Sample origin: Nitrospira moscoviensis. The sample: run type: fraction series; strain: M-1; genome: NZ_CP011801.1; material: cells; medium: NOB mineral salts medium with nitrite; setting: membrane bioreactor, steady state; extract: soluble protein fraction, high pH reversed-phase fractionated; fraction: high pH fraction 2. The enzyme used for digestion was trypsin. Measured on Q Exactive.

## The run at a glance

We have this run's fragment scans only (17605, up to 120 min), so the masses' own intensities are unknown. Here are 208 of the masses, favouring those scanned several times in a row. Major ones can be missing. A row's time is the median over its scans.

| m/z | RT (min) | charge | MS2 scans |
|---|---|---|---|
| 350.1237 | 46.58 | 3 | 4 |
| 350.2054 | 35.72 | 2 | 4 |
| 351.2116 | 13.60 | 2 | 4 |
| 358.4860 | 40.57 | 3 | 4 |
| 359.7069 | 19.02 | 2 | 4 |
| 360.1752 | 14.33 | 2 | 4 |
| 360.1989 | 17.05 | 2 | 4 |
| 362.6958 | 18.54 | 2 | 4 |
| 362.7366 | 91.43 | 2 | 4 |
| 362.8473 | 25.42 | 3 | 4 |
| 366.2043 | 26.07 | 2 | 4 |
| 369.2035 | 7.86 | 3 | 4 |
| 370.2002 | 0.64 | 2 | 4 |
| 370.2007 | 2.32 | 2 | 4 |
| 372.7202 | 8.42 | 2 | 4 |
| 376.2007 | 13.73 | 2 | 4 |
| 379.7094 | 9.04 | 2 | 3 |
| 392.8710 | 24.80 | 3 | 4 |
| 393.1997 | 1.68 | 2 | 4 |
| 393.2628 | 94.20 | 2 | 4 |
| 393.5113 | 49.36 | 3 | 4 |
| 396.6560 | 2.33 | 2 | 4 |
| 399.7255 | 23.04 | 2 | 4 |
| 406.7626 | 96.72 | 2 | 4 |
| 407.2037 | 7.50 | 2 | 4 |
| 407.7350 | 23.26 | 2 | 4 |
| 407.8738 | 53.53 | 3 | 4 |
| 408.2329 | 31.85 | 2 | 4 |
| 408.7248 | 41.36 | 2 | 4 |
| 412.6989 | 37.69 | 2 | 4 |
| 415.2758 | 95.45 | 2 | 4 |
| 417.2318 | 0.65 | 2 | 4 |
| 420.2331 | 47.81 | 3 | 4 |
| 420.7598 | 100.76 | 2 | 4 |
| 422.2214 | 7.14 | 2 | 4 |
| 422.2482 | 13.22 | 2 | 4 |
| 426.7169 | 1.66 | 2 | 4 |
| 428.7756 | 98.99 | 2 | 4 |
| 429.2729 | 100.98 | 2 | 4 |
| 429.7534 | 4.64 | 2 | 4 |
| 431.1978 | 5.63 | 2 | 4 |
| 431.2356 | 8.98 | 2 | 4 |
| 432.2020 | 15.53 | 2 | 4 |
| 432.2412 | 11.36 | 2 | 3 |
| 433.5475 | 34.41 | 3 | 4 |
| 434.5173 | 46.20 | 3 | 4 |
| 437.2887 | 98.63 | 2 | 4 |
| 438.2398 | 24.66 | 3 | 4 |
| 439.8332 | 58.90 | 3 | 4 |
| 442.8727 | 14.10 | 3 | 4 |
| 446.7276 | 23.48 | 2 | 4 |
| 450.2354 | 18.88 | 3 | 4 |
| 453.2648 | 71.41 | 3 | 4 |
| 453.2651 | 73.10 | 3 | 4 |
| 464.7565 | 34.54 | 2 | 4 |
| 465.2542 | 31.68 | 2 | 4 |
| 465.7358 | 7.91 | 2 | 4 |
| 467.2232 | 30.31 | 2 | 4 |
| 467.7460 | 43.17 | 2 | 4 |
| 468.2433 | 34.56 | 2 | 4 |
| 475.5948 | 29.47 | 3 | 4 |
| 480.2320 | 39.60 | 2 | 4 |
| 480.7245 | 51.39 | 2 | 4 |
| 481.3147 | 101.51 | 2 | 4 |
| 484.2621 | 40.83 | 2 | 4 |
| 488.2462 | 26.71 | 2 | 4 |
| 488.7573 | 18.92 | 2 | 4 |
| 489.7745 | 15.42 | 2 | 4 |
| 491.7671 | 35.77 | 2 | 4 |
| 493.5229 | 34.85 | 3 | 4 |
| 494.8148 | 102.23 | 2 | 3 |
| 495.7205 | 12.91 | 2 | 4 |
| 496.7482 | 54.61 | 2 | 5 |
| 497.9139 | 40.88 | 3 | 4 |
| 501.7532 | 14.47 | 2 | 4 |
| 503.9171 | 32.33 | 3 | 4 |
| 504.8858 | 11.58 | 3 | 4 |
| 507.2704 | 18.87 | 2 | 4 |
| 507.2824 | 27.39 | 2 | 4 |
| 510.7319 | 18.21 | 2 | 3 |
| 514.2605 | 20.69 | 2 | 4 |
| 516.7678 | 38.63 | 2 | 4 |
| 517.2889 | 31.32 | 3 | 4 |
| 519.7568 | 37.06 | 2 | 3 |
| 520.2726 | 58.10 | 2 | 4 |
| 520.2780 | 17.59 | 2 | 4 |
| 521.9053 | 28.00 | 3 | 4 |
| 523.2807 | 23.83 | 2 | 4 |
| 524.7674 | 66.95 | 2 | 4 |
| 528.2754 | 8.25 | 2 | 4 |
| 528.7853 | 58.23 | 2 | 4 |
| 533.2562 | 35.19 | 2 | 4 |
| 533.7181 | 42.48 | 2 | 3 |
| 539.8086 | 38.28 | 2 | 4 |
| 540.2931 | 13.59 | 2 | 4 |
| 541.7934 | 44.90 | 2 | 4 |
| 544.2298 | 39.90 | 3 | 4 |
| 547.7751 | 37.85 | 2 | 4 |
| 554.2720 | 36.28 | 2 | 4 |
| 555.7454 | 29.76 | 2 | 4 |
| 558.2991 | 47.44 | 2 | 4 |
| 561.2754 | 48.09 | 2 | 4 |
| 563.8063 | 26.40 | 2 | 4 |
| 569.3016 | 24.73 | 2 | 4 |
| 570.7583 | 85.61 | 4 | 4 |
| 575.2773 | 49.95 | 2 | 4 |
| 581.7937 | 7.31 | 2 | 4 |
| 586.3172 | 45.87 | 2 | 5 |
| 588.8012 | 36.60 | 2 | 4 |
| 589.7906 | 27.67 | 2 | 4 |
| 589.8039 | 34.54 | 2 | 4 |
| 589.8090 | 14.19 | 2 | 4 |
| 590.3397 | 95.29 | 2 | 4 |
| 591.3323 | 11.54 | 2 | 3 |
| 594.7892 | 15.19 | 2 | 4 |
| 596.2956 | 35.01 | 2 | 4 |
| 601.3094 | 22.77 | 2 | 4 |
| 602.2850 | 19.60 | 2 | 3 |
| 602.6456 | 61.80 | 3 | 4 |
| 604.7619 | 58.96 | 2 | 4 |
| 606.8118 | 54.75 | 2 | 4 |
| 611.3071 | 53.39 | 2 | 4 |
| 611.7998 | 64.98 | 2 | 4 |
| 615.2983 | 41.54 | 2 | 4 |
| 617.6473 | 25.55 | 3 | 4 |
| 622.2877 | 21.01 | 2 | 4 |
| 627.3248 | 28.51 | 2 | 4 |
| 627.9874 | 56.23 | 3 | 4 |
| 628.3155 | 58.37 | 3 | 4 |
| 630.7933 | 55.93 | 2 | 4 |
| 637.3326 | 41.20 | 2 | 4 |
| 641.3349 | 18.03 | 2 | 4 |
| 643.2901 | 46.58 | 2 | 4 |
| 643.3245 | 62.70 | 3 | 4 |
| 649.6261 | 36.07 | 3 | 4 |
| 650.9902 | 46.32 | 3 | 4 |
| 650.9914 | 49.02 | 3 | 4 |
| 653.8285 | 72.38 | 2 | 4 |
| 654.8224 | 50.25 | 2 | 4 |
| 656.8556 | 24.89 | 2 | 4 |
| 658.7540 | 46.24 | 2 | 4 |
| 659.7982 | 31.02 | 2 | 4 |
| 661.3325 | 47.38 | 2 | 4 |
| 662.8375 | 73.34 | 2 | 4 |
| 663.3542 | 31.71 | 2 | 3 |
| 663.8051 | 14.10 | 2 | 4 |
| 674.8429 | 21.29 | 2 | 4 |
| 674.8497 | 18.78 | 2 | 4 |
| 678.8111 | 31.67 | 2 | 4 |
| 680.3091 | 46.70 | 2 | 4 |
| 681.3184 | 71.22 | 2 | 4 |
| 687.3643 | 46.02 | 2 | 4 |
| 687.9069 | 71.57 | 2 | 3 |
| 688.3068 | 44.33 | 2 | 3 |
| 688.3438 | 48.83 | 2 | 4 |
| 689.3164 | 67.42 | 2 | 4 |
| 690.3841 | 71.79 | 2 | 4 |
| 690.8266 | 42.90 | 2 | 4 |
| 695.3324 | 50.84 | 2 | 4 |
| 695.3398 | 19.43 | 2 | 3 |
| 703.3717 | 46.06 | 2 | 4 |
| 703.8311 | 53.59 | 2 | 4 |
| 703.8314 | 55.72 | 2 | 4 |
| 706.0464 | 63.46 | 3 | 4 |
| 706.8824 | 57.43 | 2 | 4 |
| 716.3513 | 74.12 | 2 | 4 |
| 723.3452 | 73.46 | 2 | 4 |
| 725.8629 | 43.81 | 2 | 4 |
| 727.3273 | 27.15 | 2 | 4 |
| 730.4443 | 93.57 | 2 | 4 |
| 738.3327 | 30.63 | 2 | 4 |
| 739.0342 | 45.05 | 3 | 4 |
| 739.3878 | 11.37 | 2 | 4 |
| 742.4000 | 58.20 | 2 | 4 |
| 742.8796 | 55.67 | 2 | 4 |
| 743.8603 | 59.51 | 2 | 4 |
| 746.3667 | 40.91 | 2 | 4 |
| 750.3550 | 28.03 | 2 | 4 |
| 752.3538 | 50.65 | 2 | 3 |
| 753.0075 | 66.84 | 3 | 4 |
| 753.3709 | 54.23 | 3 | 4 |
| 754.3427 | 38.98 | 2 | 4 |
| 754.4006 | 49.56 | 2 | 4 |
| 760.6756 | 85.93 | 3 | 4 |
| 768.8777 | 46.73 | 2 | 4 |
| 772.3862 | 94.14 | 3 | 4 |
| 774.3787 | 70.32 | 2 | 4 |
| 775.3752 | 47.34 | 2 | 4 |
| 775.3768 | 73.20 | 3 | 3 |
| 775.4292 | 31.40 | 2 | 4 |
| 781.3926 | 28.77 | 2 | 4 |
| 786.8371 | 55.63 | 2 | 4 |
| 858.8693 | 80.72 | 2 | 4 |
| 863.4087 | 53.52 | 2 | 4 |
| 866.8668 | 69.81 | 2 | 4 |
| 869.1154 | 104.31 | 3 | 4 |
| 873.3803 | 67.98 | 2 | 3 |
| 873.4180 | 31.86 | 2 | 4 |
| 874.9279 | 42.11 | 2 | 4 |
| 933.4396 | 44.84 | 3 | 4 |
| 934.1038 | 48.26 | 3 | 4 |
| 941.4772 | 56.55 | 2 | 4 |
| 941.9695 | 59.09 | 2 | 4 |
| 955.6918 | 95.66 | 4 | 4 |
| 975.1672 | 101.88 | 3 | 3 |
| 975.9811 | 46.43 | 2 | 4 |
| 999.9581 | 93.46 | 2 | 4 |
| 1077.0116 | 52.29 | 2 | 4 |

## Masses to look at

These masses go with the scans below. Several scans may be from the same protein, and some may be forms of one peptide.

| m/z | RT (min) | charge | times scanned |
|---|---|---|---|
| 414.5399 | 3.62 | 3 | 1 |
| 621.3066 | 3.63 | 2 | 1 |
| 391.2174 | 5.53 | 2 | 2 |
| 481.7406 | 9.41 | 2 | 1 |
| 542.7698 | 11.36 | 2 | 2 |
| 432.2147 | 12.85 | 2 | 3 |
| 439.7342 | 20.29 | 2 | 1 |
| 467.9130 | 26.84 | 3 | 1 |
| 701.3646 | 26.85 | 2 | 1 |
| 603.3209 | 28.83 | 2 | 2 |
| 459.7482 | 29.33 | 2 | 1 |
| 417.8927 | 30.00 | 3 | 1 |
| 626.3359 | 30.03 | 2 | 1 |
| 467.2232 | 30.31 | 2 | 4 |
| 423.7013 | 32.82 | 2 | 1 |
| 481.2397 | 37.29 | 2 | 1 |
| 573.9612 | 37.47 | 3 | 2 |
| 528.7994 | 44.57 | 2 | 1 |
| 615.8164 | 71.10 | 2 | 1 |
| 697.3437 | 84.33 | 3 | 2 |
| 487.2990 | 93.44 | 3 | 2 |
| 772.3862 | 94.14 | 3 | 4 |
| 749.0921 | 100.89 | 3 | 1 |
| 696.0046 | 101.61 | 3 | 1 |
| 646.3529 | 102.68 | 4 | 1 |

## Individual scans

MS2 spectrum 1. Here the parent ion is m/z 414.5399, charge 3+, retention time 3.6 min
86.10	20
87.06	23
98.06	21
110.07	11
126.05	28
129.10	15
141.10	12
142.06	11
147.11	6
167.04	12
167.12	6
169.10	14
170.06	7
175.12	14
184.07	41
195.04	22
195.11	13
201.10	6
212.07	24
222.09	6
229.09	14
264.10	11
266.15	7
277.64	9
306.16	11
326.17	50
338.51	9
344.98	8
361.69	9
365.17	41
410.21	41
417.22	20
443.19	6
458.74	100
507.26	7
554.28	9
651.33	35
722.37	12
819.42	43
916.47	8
Peptide: NNPPPAPHNQR
Assignment confidence: confident, 99%
From: HIRAN domain family (NITMOv2_1463, A0A0K2GAB7)
Peak identities: y8^2 (458.74), y5^2 (326.17), y7 (819.42), y7^2 (410.21), y5 (651.33), b2-17 (212.07), a1 (87.06), y3 (417.22), y1 (175.12), b2 (229.09), internal PA (169.10), internal PP (195.11), internal PA-28 (141.10), y6 (722.37), H immonium (110.07), y8^3 (306.16), y9^3 (338.51), y4^2 (277.64), y4 (554.28), y6^2 (361.69), y8 (916.47), internal PPA (266.15), y9^2 (507.26), internal PP-28 (167.12), a2 (201.10)

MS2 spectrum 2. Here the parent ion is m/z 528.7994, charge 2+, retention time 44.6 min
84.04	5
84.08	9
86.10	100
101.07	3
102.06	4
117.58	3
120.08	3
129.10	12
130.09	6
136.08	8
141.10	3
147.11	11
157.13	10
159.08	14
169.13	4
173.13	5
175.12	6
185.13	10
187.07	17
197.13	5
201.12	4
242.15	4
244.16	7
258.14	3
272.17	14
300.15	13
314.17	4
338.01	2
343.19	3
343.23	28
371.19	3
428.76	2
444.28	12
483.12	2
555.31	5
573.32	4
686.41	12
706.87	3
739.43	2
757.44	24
Peptide: DAIAIETPVK
Assignment confidence: confident, 99%
From: Putative Nitrite oxidoreductase, cytochrome c containing membrane subunit (NITMOv2_3640, A0A0K2GHE3)
Peak identities: L/I immonium (86.10), y3 (343.23), y7 (757.44), b2 (187.07), a2 (159.08), b3 (300.15), y4 (444.28), y1-18 (129.10), y6 (686.41), y1 (147.11), internal AI-28 (157.13), internal AI (185.13), K-17 immonium (84.08), y1-17 (130.09), internal PV (197.13), y5-18 (555.31), E-18 immonium (84.04), internal PV-28 (169.13), y5 (573.32), internal AIE (314.17), E immonium (102.06), b4 (371.19), a4 (343.19), y7-18 (739.43)

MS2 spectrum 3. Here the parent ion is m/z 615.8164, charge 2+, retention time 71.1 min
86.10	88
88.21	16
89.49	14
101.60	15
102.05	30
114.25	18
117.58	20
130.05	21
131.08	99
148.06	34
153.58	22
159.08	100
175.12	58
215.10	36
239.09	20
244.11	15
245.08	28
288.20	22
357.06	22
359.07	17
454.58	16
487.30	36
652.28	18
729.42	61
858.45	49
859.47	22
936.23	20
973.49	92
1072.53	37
Peptide: SAVDELEQAIR
Assignment confidence: confident, 99%
From: Response regulator, LuxR family (NITMOv2_4017, A0A0K2GHK1)
Peak identities: b2 (159.08), a2 (131.08), y8 (973.49), L/I immonium (86.10), y6 (729.42), y1 (175.12), y7 (858.45), internal VD (215.10), y4 (487.30), E immonium (102.05), internal DE (245.08), y2 (288.20)

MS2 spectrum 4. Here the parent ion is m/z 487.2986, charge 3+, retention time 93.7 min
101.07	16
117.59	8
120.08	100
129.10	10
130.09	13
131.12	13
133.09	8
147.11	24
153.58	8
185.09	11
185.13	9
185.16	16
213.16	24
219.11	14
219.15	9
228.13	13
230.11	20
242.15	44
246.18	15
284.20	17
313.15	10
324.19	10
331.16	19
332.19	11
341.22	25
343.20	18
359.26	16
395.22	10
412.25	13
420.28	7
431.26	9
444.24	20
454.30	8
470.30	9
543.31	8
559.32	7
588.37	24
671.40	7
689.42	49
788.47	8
Peptide: LQVLAFVTTQLVK
Assignment confidence: confident, 99%
From: Putative Nitrite oxidoreductase, cytochrome c containing membrane subunit (NITMOv2_3640, A0A0K2GHE3)
Peak identities: F immonium (120.08), y6 (689.42), b2 (242.15), b3 (341.22), y1 (147.11), y5 (588.37), internal VL (213.16), internal TQ (230.11), internal TTQL (444.24), internal TTQ (331.16), internal TQL (343.20), internal VLA (284.20), y3 (359.26), Q immonium (101.07), internal VL-28 (185.16), y2 (246.18), internal AF (219.11), y1-17 (130.09), internal QVLA (412.25), internal QV (228.13), internal LAF (332.19), internal TTQ-18 (313.15), b3-17 (324.19), y1-18 (129.10), y4-17 (470.30), internal VLAF (431.26), internal LA (185.13), b4 (454.30), y6-18 (671.40)

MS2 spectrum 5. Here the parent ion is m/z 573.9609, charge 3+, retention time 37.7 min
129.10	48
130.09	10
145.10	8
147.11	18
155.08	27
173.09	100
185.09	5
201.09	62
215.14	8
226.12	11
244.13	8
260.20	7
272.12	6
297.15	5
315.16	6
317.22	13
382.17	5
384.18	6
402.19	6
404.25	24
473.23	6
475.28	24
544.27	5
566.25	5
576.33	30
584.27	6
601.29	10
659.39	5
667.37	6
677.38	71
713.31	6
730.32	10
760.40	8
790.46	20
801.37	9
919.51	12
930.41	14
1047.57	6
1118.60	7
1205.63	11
Peptide: AEADKSAQEITTASGLK
Assignment confidence: confident, 99%
From: Peptidyl-prolyl cis-trans isomerase (fbp, A0A0K2G7T4)
Peak identities: a2 (173.09), y7 (677.38), b2 (201.09), y1-18 (129.10), y6 (576.33), y4 (404.25), y5 (475.28), y8 (790.46), y1 (147.11), b9 (930.41), y3 (317.22), y9 (919.51), y12 (1205.63), y1-17 (130.09), b8 (801.37), y15^2 (760.40), internal IT (215.14), a3 (244.13), y11 (1118.60), y2 (260.20), b6-18 (584.27), y13^2 (667.37), y10 (1047.57), internal ADK (315.16), b3 (272.12)

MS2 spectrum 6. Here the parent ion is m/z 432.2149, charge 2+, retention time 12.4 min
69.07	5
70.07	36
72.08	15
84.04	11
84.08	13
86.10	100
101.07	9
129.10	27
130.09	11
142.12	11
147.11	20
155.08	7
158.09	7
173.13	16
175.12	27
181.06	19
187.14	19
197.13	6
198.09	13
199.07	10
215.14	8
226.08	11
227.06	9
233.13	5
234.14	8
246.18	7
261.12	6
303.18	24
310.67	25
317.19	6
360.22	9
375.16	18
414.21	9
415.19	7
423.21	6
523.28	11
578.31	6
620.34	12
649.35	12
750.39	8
Peptide: QDPYNVK
Assignment confidence: confident, 99%
From: Putative Nitrite oxidoreductase, cytochrome c containing membrane subunit (NITMOv2_3640, A0A0K2GHE3)
Peak identities: P immonium (70.07), y1-18 (129.10), y5^2 (310.67), y1 (147.11), internal PYN (375.16), V immonium (72.08), K-17 immonium (84.08), y5 (620.34), Q-17 immonium (84.04), y1-17 (130.09), b2-18 (226.08), y4 (523.28), b2-17 (227.06), a1 (101.07), y3 (360.22), y2 (246.18), p-18^2 (423.21)

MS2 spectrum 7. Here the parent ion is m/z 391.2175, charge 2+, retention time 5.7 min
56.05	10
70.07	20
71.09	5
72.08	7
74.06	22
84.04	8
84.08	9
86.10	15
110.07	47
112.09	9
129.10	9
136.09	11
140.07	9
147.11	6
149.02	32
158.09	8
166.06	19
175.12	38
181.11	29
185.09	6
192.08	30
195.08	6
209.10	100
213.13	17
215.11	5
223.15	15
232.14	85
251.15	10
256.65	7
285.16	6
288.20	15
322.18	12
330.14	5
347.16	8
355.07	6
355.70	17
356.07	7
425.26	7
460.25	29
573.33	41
Peptide: AHIIDGR
Assignment confidence: confident, 99%
From: Acetylglutamate kinase (argB, A0A0K2G6U8)
Peak identities: b2 (209.10), y2 (232.14), H immonium (110.07), y5 (573.33), y1 (175.12), y4 (460.25), a2 (181.11), y6^2 (355.70), L/I immonium (86.10), internal HI-28 (223.15), b3 (322.18), internal HI (251.15), R-17 immonium (112.09), y1-17 (158.09), y3 (347.16), y2-17 (215.11), y3-17 (330.14)

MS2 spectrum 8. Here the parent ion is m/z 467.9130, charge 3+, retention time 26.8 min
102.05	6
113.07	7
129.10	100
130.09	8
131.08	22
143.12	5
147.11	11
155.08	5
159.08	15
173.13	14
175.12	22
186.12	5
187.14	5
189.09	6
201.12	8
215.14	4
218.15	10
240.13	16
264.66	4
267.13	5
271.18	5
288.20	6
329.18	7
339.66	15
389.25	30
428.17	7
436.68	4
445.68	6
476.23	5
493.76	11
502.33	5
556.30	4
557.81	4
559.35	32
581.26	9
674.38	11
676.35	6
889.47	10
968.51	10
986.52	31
Peptide: ASEKPGGTDGLTLR
Assignment confidence: confident, 99%
From: Response regulator, LuxR family (NITMOv2_4017, A0A0K2GHK1)
Peak identities: y5 (559.35), y10 (986.52), y3 (389.25), a2 (131.08), y1 (175.12), b2 (159.08), y10^2 (493.76), y6 (674.38), y10-18 (968.51), y9 (889.47), internal PGGTD (428.17), y6-17^2 (329.18), y2 (288.20), E immonium (102.05), internal PG (155.08), internal LT-28 (187.14), y2-17 (271.18), y4 (502.33), y3-18^2 (186.12), y11^2 (557.81), internal LT (215.14)

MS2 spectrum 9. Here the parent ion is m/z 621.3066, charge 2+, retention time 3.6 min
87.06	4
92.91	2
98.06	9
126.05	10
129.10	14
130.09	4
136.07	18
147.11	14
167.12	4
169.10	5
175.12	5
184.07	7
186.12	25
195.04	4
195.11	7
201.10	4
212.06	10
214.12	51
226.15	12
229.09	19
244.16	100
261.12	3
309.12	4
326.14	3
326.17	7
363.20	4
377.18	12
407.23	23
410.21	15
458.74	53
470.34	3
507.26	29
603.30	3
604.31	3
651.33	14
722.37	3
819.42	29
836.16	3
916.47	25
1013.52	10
The same neutral mass as scan 1, in a different charge state and at about the same time. The peaks in common include scan 1's y5, y5^2, y6, y7, y7^2, y8, y8^2 and y9^2.
Peptide: NNPPPAPHNQR
Assignment confidence: confident, 99%
From: HIRAN domain family (NITMOv2_1463, A0A0K2GAB7)
Peak identities: y8^2 (458.74), y9^2 (507.26), y7 (819.42), y8 (916.47), b2 (229.09), y7^2 (410.21), y5 (651.33), b2-17 (212.06), y9 (1013.52), y5^2 (326.17), internal PP (195.11), internal PA (169.10), y1 (175.12), internal PP-28 (167.12), a2 (201.10), b3-17 (309.12), internal PPPA (363.20), a1 (87.06), y6 (722.37)

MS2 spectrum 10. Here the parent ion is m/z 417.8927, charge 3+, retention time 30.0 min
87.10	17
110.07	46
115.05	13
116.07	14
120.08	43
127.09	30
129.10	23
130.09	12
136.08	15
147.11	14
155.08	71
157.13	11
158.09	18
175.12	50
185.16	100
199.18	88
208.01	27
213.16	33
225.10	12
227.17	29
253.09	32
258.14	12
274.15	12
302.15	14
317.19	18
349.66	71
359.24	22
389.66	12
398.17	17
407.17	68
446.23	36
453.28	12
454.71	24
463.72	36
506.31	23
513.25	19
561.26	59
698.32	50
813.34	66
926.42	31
Peptide: ILVIDHDEAAR
Assignment confidence: confident, 99%
From: Response regulatory domain-containing protein (NITMOv2_4041, A0A0K2GHK2)
Peak identities: internal LV-28 (185.16), a2 (199.18), y6^2 (349.66), y7^2 (407.17), y7 (813.34), y5 (561.26), y6 (698.32), y1 (175.12), H immonium (110.07), y4 (446.23), y8^2 (463.72), internal LV (213.16), internal DH (253.09), y8 (926.42), b2 (227.17), y8-18^2 (454.71), y9^2 (513.25), y1-17 (158.09), y3 (317.19), y7-18^2 (398.17), internal DH-28 (225.10)

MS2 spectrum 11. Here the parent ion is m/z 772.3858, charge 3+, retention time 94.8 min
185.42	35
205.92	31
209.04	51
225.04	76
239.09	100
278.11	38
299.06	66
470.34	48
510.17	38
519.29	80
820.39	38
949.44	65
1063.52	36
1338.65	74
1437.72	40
Peptide: ALYNETSVVYLLEWDDRTK
Assignment confidence: fairly confident, 90%
From: Putative Nitrite oxidoreductase, cytochrome c containing membrane subunit (NITMOv2_3640, A0A0K2GHE3)
Peak identities: y4 (519.29), y10 (1338.65), y7 (949.44), y11 (1437.72), y6 (820.39)

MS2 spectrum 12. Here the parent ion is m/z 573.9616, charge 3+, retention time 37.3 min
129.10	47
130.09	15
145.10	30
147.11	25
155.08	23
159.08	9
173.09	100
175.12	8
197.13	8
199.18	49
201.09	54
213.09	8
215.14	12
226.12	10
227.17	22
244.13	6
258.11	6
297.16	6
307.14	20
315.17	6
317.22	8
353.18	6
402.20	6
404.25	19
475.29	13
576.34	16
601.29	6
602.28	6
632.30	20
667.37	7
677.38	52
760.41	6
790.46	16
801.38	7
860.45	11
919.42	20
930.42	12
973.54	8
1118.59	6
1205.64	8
The same precursor as scan 5 and at about the same time. Shared peaks include that scan's y5, y6, y7, y8, y11, y12, y13^2 and y15^2.
Peptide: AEADKSAQEITTASGLK
Assignment confidence: confident, 99%
From: Peptidyl-prolyl cis-trans isomerase (fbp, A0A0K2G7T4)
Peak identities: a2 (173.09), b2 (201.09), y7 (677.38), y1-18 (129.10), y1 (147.11), y4 (404.25), y8 (790.46), y6 (576.34), y1-17 (130.09), y5 (475.29), b9 (930.42), internal IT (215.14), internal SA (159.08), y12 (1205.64), y3 (317.22), internal IT-18 (197.13), y13^2 (667.37), b8 (801.38), y15^2 (760.41), a3 (244.13), internal QE (258.11), y11 (1118.59), internal ADKS (402.20), internal ADK (315.17), b6 (602.28)

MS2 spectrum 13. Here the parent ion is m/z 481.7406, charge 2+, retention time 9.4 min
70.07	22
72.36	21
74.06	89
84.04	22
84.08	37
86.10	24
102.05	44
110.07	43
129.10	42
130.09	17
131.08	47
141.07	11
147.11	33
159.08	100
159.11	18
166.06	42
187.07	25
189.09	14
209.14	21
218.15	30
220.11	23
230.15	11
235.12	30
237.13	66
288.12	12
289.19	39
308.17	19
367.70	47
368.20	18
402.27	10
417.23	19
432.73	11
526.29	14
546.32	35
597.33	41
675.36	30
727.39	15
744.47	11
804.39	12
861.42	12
Peptide: TGEEGSIAAK
Assignment confidence: confident, 99%
From: Putative Nitrite oxidoreductase, cytochrome c containing membrane subunit (NITMOv2_3640, A0A0K2GHE3)
Peak identities: b2 (159.08), a1 (74.06), a2 (131.08), E immonium (102.05), y1-18 (129.10), y3 (289.19), K-17 immonium (84.08), y6 (546.32), y1 (147.11), y2 (218.15), y7 (675.36), internal GE (187.07), L/I immonium (86.10), E-18 immonium (84.04), y1-17 (130.09), y9 (861.42), b3 (288.12), b2-18 (141.07), y4 (402.27)

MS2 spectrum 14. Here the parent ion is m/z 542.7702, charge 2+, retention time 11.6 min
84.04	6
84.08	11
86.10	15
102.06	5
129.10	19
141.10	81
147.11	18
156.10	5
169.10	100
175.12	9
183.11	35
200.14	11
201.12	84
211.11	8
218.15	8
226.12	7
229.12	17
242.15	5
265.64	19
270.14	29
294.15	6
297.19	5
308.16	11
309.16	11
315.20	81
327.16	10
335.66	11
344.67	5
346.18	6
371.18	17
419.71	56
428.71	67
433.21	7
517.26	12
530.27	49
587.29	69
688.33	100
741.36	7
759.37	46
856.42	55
Peptide: EVPATGPSGGGR
Assignment confidence: confident, 99%
From: Uncharacterized protein (NITMOv2_4307, A0A0K2GI88)
Peak identities: internal PA (169.10), y8 (688.33), a2 (201.12), internal PA-28 (141.10), y7 (587.29), y10^2 (428.71), y10-18^2 (419.71), y10 (856.42), y6 (530.27), y9 (759.37), internal PAT (270.14), y6^2 (265.64), b2 (229.12), y9-18^2 (371.18), b3-18 (308.16), y8-18^2 (335.66), internal PATG (327.16), y1 (175.12), b2-18 (211.11), y5 (433.21), y9-18 (741.36), y7^2 (294.15), y4 (346.18), E-18 immonium (84.04), y8^2 (344.67), a1 (102.06)

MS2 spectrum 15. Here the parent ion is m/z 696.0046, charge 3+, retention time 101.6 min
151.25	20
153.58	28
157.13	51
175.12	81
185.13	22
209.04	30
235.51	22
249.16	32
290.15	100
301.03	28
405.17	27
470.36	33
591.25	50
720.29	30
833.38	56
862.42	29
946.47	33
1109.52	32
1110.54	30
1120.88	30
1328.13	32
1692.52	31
Against scan 11, this peptide measures about 229.14 Da lighter. Shifted by that mass: scan 11's y4 to 290.15 (y2 here), y6 to 591.25 (y4 here), y7 to 720.29 (y5 here), y10 to 1109.52 (y8 here).
Peptide: ALYNETSVVYLLEWDDR
Assignment confidence: confident, 99%
From: Putative Nitrite oxidoreductase, cytochrome c containing membrane subunit (NITMOv2_3640, A0A0K2GHE3)
Peak identities: y2 (290.15), y1 (175.12), y6 (833.38), a2 (157.13), y4 (591.25), y7 (946.47), y8 (1109.52), y5 (720.29), y3 (405.17), b2 (185.13)

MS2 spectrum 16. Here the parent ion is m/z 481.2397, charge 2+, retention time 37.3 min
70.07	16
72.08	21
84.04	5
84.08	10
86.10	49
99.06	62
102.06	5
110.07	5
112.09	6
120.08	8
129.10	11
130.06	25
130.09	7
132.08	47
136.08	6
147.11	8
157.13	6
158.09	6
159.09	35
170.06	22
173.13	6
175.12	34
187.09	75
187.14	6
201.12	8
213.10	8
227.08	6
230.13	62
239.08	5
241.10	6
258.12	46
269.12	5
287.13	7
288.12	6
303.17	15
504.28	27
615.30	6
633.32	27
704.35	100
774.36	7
Peptide: AWAESLER
Assignment confidence: confident, 98%
From: Acetylglutamate kinase (argB, A0A0K2G6U8)
Peak identities: y6 (704.35), a2 (230.13), L/I immonium (86.10), b2 (258.12), W immonium (159.09), y1 (175.12), y4 (504.28), y5 (633.32), internal SL (201.12), y2-17 (287.13), internal AES (288.12), y5-18 (615.30), y1-17 (158.09), R-17 immonium (112.09), internal SL-28 (173.13), E-18 immonium (84.04), E immonium (102.06)

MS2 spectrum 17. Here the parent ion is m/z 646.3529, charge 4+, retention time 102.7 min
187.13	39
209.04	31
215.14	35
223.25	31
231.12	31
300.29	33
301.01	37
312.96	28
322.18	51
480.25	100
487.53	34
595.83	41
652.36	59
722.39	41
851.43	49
Peptide: ALHPTFTITAHLLTTIEEISAFR
Assignment confidence: fairly confident, 90%
From: Fido domain-containing protein (NITMOv2_4368, A0A0K2GIP9)
Peak identities: y4 (480.25), b12^2 (652.36), b3 (322.18), y7 (851.43), b11^2 (595.83), y6 (722.39), internal TI (215.14)

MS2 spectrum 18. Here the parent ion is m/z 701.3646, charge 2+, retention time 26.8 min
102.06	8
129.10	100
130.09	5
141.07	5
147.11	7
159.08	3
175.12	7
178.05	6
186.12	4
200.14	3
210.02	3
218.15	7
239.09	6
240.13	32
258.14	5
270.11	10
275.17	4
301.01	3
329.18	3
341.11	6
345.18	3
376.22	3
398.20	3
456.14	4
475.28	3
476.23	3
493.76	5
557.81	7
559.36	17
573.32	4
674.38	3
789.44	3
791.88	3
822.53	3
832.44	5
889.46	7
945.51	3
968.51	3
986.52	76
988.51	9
Same neutral mass as scan 8, at another charge and at about the same time. Shared peaks include that scan's b2, y1, y5, y6, y9, y10, y10^2 and y11^2.
Peptide: ASEKPGGTDGLTLR
Assignment confidence: confident, 99%
From: Response regulator, LuxR family (NITMOv2_4017, A0A0K2GHK1)
Peak identities: y10 (986.52), y5 (559.36), b3-18 (270.11), E immonium (102.06), y11^2 (557.81), y9 (889.46), y1 (175.12), y8 (832.44), b2-18 (141.07), y10^2 (493.76), y6 (674.38), b2 (159.08), y10-18 (968.51), internal SEK (345.18), b4-18 (398.20)

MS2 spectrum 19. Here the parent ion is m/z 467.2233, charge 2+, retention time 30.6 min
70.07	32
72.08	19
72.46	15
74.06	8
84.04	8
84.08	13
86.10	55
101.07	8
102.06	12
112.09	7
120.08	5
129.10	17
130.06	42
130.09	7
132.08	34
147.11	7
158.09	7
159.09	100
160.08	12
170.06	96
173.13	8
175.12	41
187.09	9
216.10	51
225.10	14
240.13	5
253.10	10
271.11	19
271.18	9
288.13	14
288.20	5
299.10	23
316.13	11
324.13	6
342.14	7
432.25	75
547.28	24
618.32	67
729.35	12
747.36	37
Peptide: WEADGSIR
Assignment confidence: confident, 99%
From: Putative Nitrite oxidoreductase, cytochrome c containing membrane subunit (NITMOv2_3640, A0A0K2GHE3)
Peak identities: W immonium (159.09), y4 (432.25), y6 (618.32), L/I immonium (86.10), y1 (175.12), y7 (747.36), y5 (547.28), a2 (288.13), y7-18 (729.35), E immonium (102.06), b2 (316.13), y2-17 (271.18), E-18 immonium (84.04), y1-17 (158.09), R-17 immonium (112.09), y2 (288.20)

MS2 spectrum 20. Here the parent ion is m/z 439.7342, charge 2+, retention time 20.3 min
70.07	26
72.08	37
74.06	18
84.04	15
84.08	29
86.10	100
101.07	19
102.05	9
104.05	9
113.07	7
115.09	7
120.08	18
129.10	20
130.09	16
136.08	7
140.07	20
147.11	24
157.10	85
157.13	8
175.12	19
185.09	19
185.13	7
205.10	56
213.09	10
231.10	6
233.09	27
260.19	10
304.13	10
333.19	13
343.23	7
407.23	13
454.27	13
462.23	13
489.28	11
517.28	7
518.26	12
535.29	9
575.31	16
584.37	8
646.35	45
Peptide: ETLQM[Oxidation]LK
Assignment confidence: leaning, 65%
Other possibilities: ETLQM[Oxidation]IK (doubtful, 30%)
The I/L forms fit the peaks equally well.
From: Lipoprotein (NITMOv2_4118, A0A0K2GHS3)
Peak identities (top candidate): L/I immonium (86.10), K-17 immonium (84.08), y1 (147.11), y1-18 (129.10), Q immonium (101.07), T immonium (74.06), y1-17 (130.09), E-18 immonium (84.04), y3 (407.23), y4-17 (518.26), b2-18 (213.09), y2 (260.19), a1 (102.05), M immonium (104.05), y4 (535.29), y4-18 (517.28), y3-64 (343.23), b2 (231.10)

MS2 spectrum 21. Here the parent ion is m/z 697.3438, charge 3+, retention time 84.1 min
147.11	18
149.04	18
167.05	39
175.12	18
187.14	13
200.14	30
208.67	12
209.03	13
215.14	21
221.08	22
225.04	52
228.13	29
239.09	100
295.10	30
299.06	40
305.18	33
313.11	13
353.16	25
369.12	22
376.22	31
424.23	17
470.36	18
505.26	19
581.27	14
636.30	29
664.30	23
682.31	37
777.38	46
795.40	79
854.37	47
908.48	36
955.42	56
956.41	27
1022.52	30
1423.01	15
Peptide: GASHVETLINLTSMMEASAK
Assignment confidence: confident, 99%
From: Lipoprotein (NITMOv2_4118, A0A0K2GHS3)
Peak identities: b8 (795.40), y9 (955.42), y8 (854.37), b8-18 (777.38), b7 (682.31), b9 (908.48), y3 (305.18), y4 (376.22), y2-18 (200.14), b10 (1022.52), internal IN (228.13), y6 (636.30), b4 (353.16), b7-18 (664.30), internal TL (215.14), y5 (505.26), y1 (147.11), b6 (581.27), internal TL-28 (187.14)

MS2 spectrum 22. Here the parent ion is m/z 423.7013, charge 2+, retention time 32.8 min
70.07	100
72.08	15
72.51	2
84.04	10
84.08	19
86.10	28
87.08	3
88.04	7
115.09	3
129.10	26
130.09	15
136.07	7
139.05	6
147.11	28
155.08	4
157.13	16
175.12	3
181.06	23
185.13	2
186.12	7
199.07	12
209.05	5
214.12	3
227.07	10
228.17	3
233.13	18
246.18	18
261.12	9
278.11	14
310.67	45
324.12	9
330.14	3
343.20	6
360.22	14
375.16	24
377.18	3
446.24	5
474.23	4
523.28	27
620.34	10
Compared with scan 6, this peptide measures about 17.03 Da lighter. Recurring here: scan 6's y1, y2, y3, y4, y5 and y5^2.
Peptide: [Gln->pyro-Glu]-QDPYNVK
Assignment confidence: confident, 99%
From: Putative Nitrite oxidoreductase, cytochrome c containing membrane subunit (NITMOv2_3640, A0A0K2GHE3)
Peak identities: P immonium (70.07), y5^2 (310.67), y1 (147.11), y4 (523.28), y1-18 (129.10), internal PYN (375.16), K-17 immonium (84.08), internal PY-28 (233.13), y2 (246.18), V immonium (72.08), y1-17 (130.09), y3 (360.22), internal YN (278.11), a2 (199.07), a1 (84.04), b2 (227.07), y5 (620.34), internal PY (261.12), b3 (324.12), internal NV-28 (186.12), Y immonium (136.07), D immonium (88.04), y3-17 (343.20), b2-18 (209.05), internal PYNV (474.23), internal YNV (377.18), y2-18 (228.17), internal NV (214.12)

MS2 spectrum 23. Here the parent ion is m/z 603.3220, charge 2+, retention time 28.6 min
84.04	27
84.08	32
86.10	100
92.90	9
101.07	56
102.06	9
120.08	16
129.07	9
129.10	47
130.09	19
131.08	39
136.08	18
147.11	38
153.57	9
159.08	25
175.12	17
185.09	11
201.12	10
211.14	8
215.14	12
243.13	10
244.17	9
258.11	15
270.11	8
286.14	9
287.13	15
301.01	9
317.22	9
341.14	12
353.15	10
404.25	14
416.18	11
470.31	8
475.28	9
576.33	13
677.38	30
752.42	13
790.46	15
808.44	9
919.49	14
Compared with scan 5, the neutral mass is about 514.23 Da lighter. The peaks in common include scan 5's y1, y3, y4, y5, y6, y7, y8 and y9. Moved by the same mass: scan 5's b8 to 287.13 (b3 here), b9 to 416.18 (b4 here).
Peptide: SAQEITTASGLK
Assignment confidence: confident, 99%
From: Peptidyl-prolyl cis-trans isomerase (fbp, A0A0K2G7T4)
Peak identities: L/I immonium (86.10), Q immonium (101.07), y1-18 (129.10), a2 (131.08), y1 (147.11), K-17 immonium (84.08), y7 (677.38), E-18 immonium (84.04), b2 (159.08), y1-17 (130.09), b3 (287.13), internal QE (258.11), y8 (790.46), y9 (919.49), y4 (404.25), y6 (576.33), internal IT (215.14), b4 (416.18), internal EI (243.13), y5 (475.28), y3 (317.22), E immonium (102.06), b3-17 (270.11)

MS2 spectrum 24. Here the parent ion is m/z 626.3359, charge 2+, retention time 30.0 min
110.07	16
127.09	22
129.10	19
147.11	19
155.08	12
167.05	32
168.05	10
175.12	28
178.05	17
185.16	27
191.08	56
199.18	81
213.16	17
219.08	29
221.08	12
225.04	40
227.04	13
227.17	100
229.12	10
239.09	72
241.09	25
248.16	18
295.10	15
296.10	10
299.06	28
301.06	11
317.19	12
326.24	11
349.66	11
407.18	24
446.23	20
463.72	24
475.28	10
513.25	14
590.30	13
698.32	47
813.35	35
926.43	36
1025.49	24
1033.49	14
Same neutral mass as scan 10, at another charge and at about the same time. The peaks in common include that scan's y4, y6, y6^2, y7, y7^2, y8, y8^2 and y9^2.
Peptide: ILVIDHDEAAR
Assignment confidence: confident, 99%
From: Response regulatory domain-containing protein (NITMOv2_4041, A0A0K2GHK2)
Peak identities: b2 (227.17), a2 (199.18), y6 (698.32), y8 (926.43), y7 (813.35), y1 (175.12), internal LV-28 (185.16), y9 (1025.49), y7^2 (407.18), y8^2 (463.72), y4 (446.23), internal LV (213.16), H immonium (110.07), y9^2 (513.25), y3 (317.19), y6^2 (349.66), b3 (326.24), internal ID (229.12)

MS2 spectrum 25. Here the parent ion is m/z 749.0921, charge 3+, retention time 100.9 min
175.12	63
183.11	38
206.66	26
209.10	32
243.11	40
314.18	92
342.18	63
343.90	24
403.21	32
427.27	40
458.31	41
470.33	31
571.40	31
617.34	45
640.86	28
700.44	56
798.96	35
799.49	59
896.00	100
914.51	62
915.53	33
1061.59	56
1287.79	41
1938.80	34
Peptide: GAGGVIPPHATLIFDVELLGLR
Assignment confidence: confident, 99%
From: Peptidyl-prolyl cis-trans isomerase (fbp, A0A0K2G7T4)
Peak identities: y16^2 (896.00), a5 (314.18), y1 (175.12), b5 (342.18), y8 (914.51), y7 (799.49), y9 (1061.59), y6 (700.44), internal PPHATL (617.34), y4 (458.31), y11 (1287.79), b4 (243.11), y14^2 (798.96), internal PPHA (403.21), internal HA (209.10), y5 (571.40)

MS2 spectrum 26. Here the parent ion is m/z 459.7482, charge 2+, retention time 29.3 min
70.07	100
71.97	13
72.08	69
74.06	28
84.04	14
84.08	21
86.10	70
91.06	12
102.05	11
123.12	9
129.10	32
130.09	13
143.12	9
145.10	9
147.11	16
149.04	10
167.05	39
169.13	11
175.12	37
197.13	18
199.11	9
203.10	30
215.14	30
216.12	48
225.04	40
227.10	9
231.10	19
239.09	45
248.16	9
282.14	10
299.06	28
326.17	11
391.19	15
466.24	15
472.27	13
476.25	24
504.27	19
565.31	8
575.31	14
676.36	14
Peptide: ELTALTDR
Assignment confidence: leaning, 75%
Other possibilities: TEVLPMTK (doubtful, 20%)
More than one sequence is compatible with the scan.
Peak identities (top candidate): L/I immonium (86.10), y1 (175.12), a2 (215.14), T immonium (74.06), y4 (504.27), y3 (391.19), E-18 immonium (84.04), y5 (575.31), y6 (676.36), b3-18 (326.17), a1 (102.05)

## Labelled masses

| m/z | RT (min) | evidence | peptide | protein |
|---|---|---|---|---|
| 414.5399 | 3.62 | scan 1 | NNPPPAPHNQR | HIRAN domain family (A0A0K2GAB7) |
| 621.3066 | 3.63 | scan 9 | NNPPPAPHNQR | HIRAN domain family (A0A0K2GAB7) |
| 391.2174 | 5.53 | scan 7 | AHIIDGR | argB |
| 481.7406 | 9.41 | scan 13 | TGEEGSIAAK | Putative Nitrite oxidoreductase, cytochrome c containing membrane subunit (A0A0K2GHE3) |
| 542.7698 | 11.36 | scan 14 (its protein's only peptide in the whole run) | EVPATGPSGGGR | Uncharacterized protein (A0A0K2GI88) (rests on one peptide) |
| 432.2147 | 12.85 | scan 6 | QDPYNVK | Putative Nitrite oxidoreductase, cytochrome c containing membrane subunit (A0A0K2GHE3) |
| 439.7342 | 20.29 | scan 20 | ETLQM[Oxidation]LK (I or L uncertain) | Lipoprotein (A0A0K2GHS3) |
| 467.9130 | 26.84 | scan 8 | ASEKPGGTDGLTLR | Response regulator, LuxR family (A0A0K2GHK1) |
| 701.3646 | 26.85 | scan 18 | ASEKPGGTDGLTLR | Response regulator, LuxR family (A0A0K2GHK1) |
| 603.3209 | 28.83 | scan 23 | SAQEITTASGLK | fbp |
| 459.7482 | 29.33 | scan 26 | ELTALTDR (uncertain) | - |
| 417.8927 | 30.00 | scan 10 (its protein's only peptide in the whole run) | ILVIDHDEAAR | Response regulatory domain-containing protein (A0A0K2GHK2) (rests on one peptide) |
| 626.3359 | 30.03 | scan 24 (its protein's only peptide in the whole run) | ILVIDHDEAAR | Response regulatory domain-containing protein (A0A0K2GHK2) (rests on one peptide) |
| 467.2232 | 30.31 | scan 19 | WEADGSIR | Putative Nitrite oxidoreductase, cytochrome c containing membrane subunit (A0A0K2GHE3) |
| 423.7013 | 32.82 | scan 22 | [Gln->pyro-Glu]-QDPYNVK | Putative Nitrite oxidoreductase, cytochrome c containing membrane subunit (A0A0K2GHE3) |
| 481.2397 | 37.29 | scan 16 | AWAESLER | argB |
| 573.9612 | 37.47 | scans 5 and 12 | AEADKSAQEITTASGLK | fbp |
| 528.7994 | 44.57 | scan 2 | DAIAIETPVK | Putative Nitrite oxidoreductase, cytochrome c containing membrane subunit (A0A0K2GHE3) |
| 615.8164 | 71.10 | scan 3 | SAVDELEQAIR | Response regulator, LuxR family (A0A0K2GHK1) |
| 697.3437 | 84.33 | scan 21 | GASHVETLINLTSMMEASAK | Lipoprotein (A0A0K2GHS3) |
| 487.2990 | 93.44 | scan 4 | LQVLAFVTTQLVK | Putative Nitrite oxidoreductase, cytochrome c containing membrane subunit (A0A0K2GHE3) |
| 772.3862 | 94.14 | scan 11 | ALYNETSVVYLLEWDDRTK | Putative Nitrite oxidoreductase, cytochrome c containing membrane subunit (A0A0K2GHE3) |
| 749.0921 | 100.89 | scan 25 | GAGGVIPPHATLIFDVELLGLR | fbp |
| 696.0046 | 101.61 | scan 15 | ALYNETSVVYLLEWDDR | Putative Nitrite oxidoreductase, cytochrome c containing membrane subunit (A0A0K2GHE3) |
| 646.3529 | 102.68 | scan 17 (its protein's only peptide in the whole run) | ALHPTFTITAHLLTTIEEISAFR | Fido domain-containing protein (A0A0K2GIP9) (rests on one peptide) |

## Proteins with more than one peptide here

- Scans 2, 4, 6, 11, 13, 15, 19 and 22: 7 peptides of Putative Nitrite oxidoreductase, cytochrome c containing membrane subunit (NITMOv2_3640, A0A0K2GHE3). These scans cover residues 146-158, 241-247, 359-377, 402-411, 420-429 and 456-463 of its 591 residues.
- Scans 3, 8 and 18: 2 peptides of Response regulator, LuxR family (NITMOv2_4017, A0A0K2GHK1). These scans cover residues 106-116 and 141-154 of its 214 residues.
- Scans 5, 12, 23 and 25: 3 peptides of Peptidyl-prolyl cis-trans isomerase (fbp, A0A0K2G7T4). These scans cover residues 27-43 and 125-146 of its 146 residues.
- Scans 7 and 16: 2 peptides of Acetylglutamate kinase (argB, A0A0K2G6U8). These scans cover residues 139-146 and 271-277 of its 298 residues.
- Scans 20 and 21: 2 peptides of Lipoprotein (NITMOv2_4118, A0A0K2GHS3). These scans cover residues 37-56 and 138-144 of its 144 residues.